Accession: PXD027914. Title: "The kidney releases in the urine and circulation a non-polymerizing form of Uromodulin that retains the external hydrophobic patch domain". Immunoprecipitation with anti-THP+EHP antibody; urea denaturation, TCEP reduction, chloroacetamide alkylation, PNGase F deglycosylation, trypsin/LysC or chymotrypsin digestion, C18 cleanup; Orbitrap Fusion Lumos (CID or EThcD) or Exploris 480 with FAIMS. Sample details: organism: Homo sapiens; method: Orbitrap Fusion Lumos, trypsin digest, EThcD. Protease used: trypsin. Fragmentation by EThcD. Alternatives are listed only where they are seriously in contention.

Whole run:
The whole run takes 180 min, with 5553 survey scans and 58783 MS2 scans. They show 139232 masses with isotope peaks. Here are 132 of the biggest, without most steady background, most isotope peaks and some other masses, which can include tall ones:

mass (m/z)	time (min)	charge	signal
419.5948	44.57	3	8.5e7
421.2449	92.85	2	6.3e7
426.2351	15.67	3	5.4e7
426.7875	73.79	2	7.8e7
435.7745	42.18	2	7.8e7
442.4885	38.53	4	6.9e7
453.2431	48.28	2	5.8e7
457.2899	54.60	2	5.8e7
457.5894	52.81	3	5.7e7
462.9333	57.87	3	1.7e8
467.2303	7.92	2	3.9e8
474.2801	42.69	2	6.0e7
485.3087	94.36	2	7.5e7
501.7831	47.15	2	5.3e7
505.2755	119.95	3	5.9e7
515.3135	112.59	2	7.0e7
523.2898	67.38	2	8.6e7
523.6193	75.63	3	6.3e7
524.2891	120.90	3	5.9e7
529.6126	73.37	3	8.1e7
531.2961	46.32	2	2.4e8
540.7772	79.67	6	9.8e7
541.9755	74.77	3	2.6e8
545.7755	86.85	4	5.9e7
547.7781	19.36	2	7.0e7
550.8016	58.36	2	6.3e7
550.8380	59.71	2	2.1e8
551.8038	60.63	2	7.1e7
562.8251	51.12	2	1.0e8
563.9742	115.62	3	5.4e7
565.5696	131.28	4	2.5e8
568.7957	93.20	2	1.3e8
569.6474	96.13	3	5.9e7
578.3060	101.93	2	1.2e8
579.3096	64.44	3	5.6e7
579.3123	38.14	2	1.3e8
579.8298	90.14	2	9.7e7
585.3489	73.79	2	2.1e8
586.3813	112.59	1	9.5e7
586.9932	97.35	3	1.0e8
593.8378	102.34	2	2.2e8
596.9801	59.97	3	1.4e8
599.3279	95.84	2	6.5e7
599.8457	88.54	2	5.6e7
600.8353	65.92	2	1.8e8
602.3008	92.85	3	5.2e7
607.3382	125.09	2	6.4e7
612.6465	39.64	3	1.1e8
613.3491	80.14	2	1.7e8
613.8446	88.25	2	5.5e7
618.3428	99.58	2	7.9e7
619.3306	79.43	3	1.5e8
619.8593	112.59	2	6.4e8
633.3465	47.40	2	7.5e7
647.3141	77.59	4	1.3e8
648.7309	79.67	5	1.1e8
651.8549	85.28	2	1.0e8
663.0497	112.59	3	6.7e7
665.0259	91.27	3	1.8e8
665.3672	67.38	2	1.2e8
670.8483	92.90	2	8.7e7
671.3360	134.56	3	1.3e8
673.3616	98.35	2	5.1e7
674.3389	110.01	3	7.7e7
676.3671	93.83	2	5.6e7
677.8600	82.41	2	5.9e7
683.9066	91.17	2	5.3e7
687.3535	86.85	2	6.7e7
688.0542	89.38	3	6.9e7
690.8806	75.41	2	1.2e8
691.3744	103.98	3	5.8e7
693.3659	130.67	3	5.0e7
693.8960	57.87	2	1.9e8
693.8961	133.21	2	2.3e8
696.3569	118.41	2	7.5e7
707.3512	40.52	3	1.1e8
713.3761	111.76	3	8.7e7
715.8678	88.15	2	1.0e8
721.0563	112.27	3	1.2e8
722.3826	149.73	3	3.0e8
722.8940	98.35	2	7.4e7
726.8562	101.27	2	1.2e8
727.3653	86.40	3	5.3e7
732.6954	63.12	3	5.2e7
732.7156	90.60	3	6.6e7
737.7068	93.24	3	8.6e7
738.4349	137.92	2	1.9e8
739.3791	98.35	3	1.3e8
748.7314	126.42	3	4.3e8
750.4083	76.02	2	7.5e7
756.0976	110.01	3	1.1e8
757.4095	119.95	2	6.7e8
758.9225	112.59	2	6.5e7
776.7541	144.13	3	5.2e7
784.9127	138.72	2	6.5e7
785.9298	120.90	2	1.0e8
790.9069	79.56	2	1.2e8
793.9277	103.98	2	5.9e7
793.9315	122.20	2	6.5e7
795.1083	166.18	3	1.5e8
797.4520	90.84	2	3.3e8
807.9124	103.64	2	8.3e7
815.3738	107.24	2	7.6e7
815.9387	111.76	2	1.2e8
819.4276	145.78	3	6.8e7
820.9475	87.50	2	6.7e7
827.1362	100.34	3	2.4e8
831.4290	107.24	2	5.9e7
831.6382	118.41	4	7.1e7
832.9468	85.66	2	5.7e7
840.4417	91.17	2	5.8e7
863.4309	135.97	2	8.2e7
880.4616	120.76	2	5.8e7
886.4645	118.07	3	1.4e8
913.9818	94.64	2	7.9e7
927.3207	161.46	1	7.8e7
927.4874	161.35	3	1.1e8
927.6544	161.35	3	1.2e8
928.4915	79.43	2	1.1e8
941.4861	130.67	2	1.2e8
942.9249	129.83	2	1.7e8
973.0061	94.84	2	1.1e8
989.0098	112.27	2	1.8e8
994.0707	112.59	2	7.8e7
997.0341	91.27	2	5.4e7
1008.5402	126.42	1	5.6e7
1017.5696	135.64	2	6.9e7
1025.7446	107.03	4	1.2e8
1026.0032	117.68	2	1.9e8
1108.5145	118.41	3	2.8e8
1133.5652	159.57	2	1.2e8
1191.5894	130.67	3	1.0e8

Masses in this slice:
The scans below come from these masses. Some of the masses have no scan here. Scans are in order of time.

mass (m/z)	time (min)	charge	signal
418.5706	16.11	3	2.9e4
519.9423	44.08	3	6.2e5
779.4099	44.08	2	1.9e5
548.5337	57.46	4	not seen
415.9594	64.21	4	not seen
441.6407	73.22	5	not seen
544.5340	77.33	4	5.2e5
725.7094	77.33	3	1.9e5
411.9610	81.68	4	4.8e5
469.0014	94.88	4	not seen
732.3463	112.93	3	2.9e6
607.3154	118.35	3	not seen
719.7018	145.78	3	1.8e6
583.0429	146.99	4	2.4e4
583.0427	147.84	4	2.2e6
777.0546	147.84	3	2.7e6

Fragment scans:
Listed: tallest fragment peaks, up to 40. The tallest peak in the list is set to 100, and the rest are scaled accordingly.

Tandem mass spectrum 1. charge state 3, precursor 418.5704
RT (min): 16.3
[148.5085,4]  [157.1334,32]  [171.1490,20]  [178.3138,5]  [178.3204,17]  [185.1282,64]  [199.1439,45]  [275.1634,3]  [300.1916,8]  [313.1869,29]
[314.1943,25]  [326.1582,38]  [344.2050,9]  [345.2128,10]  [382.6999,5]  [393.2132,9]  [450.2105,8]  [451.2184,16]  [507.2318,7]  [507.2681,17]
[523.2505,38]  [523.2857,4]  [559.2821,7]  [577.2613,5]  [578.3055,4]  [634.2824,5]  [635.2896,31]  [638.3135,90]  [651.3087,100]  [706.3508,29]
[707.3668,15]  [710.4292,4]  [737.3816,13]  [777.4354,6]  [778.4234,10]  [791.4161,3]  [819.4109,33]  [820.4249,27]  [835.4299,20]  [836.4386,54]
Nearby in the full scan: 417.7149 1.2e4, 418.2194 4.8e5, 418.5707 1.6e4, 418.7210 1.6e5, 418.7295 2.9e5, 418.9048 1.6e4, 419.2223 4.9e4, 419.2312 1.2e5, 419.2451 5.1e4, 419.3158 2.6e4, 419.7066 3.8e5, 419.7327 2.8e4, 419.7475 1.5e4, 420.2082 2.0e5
Peptide candidates: unidentified

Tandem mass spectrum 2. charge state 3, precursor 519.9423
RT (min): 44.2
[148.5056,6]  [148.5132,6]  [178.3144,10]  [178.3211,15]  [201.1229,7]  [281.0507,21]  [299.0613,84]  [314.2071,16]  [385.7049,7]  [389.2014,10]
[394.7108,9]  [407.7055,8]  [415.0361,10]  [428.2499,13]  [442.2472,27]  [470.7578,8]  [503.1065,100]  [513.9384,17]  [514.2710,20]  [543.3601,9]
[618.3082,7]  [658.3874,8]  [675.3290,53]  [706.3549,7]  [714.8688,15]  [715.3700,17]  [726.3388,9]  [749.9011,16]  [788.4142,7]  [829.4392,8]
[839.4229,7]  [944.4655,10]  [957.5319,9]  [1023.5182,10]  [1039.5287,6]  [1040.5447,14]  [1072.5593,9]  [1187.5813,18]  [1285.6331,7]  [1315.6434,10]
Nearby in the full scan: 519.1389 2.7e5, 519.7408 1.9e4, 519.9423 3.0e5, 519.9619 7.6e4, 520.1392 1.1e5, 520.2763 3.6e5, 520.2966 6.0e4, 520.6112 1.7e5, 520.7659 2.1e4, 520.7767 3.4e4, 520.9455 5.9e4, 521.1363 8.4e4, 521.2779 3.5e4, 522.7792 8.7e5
Peptide candidates:
1. KQVIGDEIGDDQIK	near certain, 99%
Marked peaks: 385.7049 -> b7^2; 394.7108 -> y7^2; 442.2472 -> b8^2; 470.7578 -> b9^2; 513.9384 -> prec-H2O^3; 514.2710 -> prec-NH3^3; 543.3601 -> c5; 618.3082 -> y5; 658.3874 -> c6; 675.3290 -> y6; 706.3549 -> b13^2; 714.8688 -> c13^2; 715.3700 -> c13^2+i; 788.4142 -> y7; 957.5319 -> c9; 1072.5593 -> c10; 1187.5813 -> c11; 1285.6331 -> z12; 1315.6434 -> c12

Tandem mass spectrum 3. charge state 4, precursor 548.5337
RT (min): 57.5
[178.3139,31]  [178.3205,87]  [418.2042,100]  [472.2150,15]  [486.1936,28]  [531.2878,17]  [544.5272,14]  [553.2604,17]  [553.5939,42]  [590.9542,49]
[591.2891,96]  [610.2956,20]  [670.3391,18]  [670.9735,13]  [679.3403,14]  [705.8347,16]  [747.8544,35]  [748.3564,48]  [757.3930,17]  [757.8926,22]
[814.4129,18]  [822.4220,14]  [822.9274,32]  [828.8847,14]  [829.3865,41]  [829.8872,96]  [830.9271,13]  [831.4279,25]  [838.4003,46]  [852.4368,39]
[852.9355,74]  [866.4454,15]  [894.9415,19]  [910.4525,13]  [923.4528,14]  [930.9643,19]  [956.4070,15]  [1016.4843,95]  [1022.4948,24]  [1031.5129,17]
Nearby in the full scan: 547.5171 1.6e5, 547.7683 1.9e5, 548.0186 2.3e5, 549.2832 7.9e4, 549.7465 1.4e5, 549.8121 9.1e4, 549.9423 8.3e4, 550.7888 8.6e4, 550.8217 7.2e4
Peptide candidates:
1. EKGEAFKPLNEAQAM[Oxidation]AALEK	very likely, 90%
Marked peaks: 679.3403 -> c6; 830.9271 -> z15^2; 831.4279 -> z15^2+i; 866.4454 -> z16^2; 910.4525 -> c17^2; 930.9643 -> z17^2; 1031.5129 -> c19^2

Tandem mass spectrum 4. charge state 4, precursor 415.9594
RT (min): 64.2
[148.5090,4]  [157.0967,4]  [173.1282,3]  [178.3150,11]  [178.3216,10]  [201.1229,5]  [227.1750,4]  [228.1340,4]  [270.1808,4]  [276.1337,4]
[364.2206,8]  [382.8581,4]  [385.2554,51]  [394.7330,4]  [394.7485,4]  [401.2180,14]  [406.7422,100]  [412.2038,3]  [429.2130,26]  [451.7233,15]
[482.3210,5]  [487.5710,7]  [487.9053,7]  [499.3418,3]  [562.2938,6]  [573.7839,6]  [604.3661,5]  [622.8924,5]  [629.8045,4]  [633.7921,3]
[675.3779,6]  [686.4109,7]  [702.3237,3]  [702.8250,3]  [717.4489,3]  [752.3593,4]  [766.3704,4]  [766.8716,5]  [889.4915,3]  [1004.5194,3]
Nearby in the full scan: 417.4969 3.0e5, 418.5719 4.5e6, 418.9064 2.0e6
Peptide candidates:
1. SIWQPFLDDM[Oxidation]HKK	near certain, 99%
Marked peaks: 173.1282 -> a2; 201.1229 -> b2; 382.8581 -> y9^3; 451.7233 -> y7^2; 487.5710 -> y11^3; 487.9053 -> y11^3+i; 573.7839 -> y9^2; 629.8045 -> z10^2; 702.3237 -> c11^2; 702.8250 -> c11^2+i; 766.3704 -> c12^2; 766.8716 -> c12^2+i; 889.4915 -> c7; 1004.5194 -> c8

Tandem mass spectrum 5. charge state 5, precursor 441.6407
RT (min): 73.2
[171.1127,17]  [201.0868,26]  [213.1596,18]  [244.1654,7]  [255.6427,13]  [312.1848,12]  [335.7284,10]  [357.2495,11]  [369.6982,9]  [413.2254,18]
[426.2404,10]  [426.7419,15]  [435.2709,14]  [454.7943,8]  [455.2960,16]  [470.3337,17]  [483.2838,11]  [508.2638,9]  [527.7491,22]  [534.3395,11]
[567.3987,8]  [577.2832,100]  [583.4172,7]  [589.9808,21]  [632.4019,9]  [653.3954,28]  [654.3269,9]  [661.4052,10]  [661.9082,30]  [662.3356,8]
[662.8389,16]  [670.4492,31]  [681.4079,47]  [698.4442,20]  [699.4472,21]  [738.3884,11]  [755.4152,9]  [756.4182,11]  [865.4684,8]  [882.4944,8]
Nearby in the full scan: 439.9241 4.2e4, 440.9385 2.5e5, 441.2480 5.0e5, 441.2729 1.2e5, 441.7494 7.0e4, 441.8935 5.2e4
Peptide candidates: no reliable match
Part of the spectrum fits: RQGAPLDIILPK, charge 3, m/z 440.94; its peaks: 244.1654 -> y2; 357.2495 -> y3; 413.2254 -> b4; 470.3337 -> y4; 583.4172 -> y5; 698.4442 -> y6; 738.3884 -> b7

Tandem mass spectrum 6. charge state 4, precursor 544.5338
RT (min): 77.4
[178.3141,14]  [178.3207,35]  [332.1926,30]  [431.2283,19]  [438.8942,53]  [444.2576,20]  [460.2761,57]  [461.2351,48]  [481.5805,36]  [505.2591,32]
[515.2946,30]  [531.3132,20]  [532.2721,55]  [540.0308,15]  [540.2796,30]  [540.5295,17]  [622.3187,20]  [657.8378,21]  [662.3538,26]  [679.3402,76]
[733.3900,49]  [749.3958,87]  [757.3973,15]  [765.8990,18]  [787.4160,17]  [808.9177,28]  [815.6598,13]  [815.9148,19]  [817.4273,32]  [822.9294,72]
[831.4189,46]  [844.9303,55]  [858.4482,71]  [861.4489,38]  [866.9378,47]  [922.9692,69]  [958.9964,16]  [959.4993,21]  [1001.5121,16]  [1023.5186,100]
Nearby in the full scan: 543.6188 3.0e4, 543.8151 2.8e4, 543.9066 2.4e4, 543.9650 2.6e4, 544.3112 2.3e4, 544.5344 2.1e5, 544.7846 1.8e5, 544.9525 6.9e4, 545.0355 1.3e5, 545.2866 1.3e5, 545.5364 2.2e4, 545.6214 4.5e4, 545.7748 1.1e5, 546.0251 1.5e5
Compared with scan 3, this peptide measures about 16.00 Da lighter. Recurring here: scan 3's c6. Shifted by that mass, divided by the ion's charge: scan 3's z15^2 to 822.9294, z16^2 to 858.4482, z17^2 to 922.9692.
Peptide candidates:
1. EKGEAFKPLNEAQAMAALEK	near certain, 99%
Marked peaks: 332.1926 -> c3; 431.2283 -> y8^2; 438.8942 -> b12^3; 444.2576 -> z4; 460.2761 -> y4; 461.2351 -> c4; 481.5805 -> b13^3; 505.2591 -> b14^3; 515.2946 -> z5; 531.3132 -> y5; 532.2721 -> c5; 540.0308 -> prec-H2O^4; 540.2796 -> prec-NH3^4; 540.5295 -> prec-NH3^4+i; 622.3187 -> b11^2; 657.8378 -> b12^2; 662.3538 -> y6; 679.3402 -> c6; 733.3900 -> y7; 749.3958 -> z14^2; 765.8990 -> c14^2; 822.9294 -> z15^2; 831.4189 -> c15^2; 858.4482 -> z16^2; 861.4489 -> y8; 866.9378 -> c16^2; 922.9692 -> z17^2; 958.9964 -> c18^2; 959.4993 -> c18^2+i

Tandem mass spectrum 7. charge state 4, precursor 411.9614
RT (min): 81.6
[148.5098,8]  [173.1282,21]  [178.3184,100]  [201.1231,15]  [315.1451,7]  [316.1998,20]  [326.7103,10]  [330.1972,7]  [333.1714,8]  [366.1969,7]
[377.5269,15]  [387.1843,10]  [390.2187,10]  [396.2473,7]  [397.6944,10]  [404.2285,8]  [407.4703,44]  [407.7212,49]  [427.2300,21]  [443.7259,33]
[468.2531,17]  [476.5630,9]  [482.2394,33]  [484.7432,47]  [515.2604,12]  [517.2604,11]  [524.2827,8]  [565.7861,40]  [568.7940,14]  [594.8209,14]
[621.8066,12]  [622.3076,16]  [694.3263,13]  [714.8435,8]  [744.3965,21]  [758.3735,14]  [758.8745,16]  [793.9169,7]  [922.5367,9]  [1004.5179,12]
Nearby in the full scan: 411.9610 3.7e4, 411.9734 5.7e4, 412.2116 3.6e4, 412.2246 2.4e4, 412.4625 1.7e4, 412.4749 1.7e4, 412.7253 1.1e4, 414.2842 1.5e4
Against scan 4, the neutral mass is about 15.99 Da lighter. Recurring here: scan 4's b2 and c8. Moved by the same mass, divided by the ion's charge: that scan's c11^2 to 694.3263, c12^2 to 758.3735, y7^2 to 443.7259, y9^2 to 565.7861, y9^3 to 377.5269.
Peptide candidates:
1. SIWQPFLDDMHKK	near certain, 99%
Marked peaks: 173.1282 -> a2; 201.1231 -> b2; 377.5269 -> y9^3; 387.1843 -> y6^2; 396.2473 -> z3; 404.2285 -> c3; 443.7259 -> y7^2; 482.2394 -> y11^3; 515.2604 -> b4; 517.2604 -> y8^2; 565.7861 -> y9^2; 621.8066 -> z10^2; 622.3076 -> z10^2+i; 694.3263 -> c11^2; 714.8435 -> z11^2; 758.3735 -> c12^2; 758.8745 -> c12^2+i; 1004.5179 -> c8

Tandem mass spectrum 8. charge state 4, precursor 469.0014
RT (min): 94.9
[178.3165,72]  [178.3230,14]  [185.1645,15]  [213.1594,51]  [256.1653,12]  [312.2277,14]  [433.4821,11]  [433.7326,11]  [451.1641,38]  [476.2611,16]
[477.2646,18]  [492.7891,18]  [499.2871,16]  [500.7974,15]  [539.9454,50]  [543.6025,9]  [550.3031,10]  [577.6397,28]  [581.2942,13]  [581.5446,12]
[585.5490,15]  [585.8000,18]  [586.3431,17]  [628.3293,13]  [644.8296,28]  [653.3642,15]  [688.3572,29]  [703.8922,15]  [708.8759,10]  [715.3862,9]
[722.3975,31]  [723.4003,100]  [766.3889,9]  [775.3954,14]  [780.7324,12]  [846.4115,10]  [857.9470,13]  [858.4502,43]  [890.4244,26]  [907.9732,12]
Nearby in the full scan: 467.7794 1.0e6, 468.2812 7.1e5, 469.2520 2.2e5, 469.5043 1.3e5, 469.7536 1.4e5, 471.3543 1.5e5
Peptide candidates:
1. AALPEEFDRIEKDLAR	near certain, 99%
Marked peaks: 256.1653 -> b3; 433.4821 -> y14^4; 433.7326 -> y14^4+i; 492.7891 -> z8^2; 499.2871 -> c5; 500.7974 -> y8^2; 539.9454 -> y13^3; 550.3031 -> z9^2; 577.6397 -> y14^3; 586.3431 -> z5; 628.3293 -> c6; 644.8296 -> c11^2; 688.3572 -> z11^2; 708.8759 -> c12^2; 715.3862 -> z6; 766.3889 -> c13^2; 775.3954 -> c7; 857.9470 -> z14^2; 858.4502 -> c15^2; 890.4244 -> c8

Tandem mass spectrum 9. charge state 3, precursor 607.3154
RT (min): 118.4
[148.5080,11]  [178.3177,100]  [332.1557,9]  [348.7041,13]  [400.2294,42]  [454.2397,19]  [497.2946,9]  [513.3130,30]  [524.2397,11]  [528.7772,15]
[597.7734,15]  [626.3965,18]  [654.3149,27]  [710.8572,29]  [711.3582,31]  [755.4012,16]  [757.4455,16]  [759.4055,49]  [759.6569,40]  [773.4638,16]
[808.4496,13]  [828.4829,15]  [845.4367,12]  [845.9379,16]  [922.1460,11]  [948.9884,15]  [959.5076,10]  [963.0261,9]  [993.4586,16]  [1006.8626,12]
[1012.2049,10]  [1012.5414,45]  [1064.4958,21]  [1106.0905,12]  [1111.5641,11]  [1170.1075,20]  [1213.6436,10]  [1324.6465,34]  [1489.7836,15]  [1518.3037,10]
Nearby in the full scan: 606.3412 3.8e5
Peptide candidates:
1. NAEYLAGEGAAFLLPQR	near certain, 99%
Marked peaks: 332.1557 -> c3; 400.2294 -> y3; 497.2946 -> z4; 513.3130 -> y4; 626.3965 -> y5; 757.4455 -> z6; 773.4638 -> y6; 828.4829 -> z7; 845.4367 -> z16^2; 845.9379 -> z16^2+i; 993.4586 -> c10; 1064.4958 -> c11; 1213.6436 -> z12; 1324.6465 -> c13; 1489.7836 -> z14

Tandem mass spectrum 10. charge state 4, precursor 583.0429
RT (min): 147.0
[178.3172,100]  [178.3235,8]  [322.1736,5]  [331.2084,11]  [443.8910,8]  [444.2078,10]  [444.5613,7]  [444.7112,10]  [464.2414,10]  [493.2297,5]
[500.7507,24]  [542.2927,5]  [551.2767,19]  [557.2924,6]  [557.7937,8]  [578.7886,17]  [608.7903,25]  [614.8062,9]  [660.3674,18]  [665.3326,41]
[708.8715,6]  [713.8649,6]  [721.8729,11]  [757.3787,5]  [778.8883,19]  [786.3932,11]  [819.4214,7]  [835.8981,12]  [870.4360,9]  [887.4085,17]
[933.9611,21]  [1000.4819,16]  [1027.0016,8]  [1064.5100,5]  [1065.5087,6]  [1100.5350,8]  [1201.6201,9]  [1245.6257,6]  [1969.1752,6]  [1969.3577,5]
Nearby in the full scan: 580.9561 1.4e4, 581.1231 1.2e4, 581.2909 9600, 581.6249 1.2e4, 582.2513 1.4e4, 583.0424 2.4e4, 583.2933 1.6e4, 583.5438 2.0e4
Peptide candidates:
1. KGQDITDEILDGLEHGQWFK	near certain, 99%
Marked peaks: 322.1736 -> b6^2; 331.2084 -> c3; 443.8910 -> y11^3; 444.2078 -> b8^2; 444.7112 -> b8^2+i; 464.2414 -> z3; 500.7507 -> b9^2; 542.2927 -> b5; 551.2767 -> y9^2; 557.2924 -> b10^2; 557.7937 -> b10^2+i; 578.7886 -> prec-NH3^4; 608.7903 -> y10^2; 614.8062 -> b11^2; 660.3674 -> c6; 713.8649 -> z12^2; 721.8729 -> y12^2; 835.8981 -> z14^2; 887.4085 -> b8; 933.9611 -> c17^2; 1027.0016 -> c18^2; 1064.5100 -> z18^2; 1100.5350 -> c19^2; 1245.6257 -> c11

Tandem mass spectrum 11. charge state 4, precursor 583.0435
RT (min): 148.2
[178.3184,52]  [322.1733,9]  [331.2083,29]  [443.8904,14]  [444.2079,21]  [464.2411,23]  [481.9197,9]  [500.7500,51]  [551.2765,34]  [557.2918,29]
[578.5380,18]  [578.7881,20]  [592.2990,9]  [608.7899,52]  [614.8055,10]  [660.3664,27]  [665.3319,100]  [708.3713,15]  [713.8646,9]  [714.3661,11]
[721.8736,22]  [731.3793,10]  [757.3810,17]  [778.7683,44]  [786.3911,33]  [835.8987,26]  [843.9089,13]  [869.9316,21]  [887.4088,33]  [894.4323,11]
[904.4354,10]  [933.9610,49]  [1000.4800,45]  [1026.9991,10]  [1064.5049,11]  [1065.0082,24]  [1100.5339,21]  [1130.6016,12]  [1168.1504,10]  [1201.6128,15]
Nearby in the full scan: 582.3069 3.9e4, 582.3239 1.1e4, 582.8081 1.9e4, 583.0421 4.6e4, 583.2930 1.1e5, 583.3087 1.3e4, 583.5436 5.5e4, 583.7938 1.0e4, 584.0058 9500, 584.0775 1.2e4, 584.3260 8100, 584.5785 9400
The same precursor as scan 10. The peaks in common include scan 10's y9^2, y10^2, y11^3, y12^2, z3, z12^2, z14^2 and z18^2.
Peptide candidates:
1. KGQDITDEILDGLEHGQWFK	near certain, 99%
Marked peaks: 322.1733 -> b6^2; 331.2083 -> c3; 443.8904 -> y11^3; 444.2079 -> b8^2; 464.2411 -> z3; 500.7500 -> b9^2; 551.2765 -> y9^2; 557.2918 -> b10^2; 578.5380 -> prec-H2O^4; 578.7881 -> prec-NH3^4; 592.2990 -> z4; 608.7899 -> y10^2; 614.8055 -> b11^2; 660.3664 -> c6; 708.3713 -> c13^2; 713.8646 -> z12^2; 714.3661 -> z12^2+i; 721.8736 -> y12^2; 835.8987 -> z14^2; 843.9089 -> y14^2; 869.9316 -> c16^2; 887.4088 -> b8; 894.4323 -> y15^2; 904.4354 -> c8; 933.9610 -> c17^2; 1026.9991 -> c18^2; 1064.5049 -> z18^2; 1065.0082 -> z18^2+i; 1100.5339 -> c19^2; 1130.6016 -> c10

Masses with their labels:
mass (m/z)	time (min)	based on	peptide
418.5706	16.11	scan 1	no label
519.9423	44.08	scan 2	KQVIGDEIGDDQIK
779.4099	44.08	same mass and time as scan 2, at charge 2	KQVIGDEIGDDQIK
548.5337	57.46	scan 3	EKGEAFKPLNEAQAM[Oxidation]AALEK
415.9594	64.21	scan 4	SIWQPFLDDM[Oxidation]HKK
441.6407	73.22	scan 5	no label
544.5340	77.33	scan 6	EKGEAFKPLNEAQAMAALEK
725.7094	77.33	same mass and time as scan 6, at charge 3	EKGEAFKPLNEAQAMAALEK
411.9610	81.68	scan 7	SIWQPFLDDMHKK
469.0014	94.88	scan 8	AALPEEFDRIEKDLAR
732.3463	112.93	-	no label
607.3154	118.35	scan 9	NAEYLAGEGAAFLLPQR
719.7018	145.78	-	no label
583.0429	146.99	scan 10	KGQDITDEILDGLEHGQWFK
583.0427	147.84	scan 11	KGQDITDEILDGLEHGQWFK
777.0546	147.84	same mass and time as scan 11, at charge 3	KGQDITDEILDGLEHGQWFK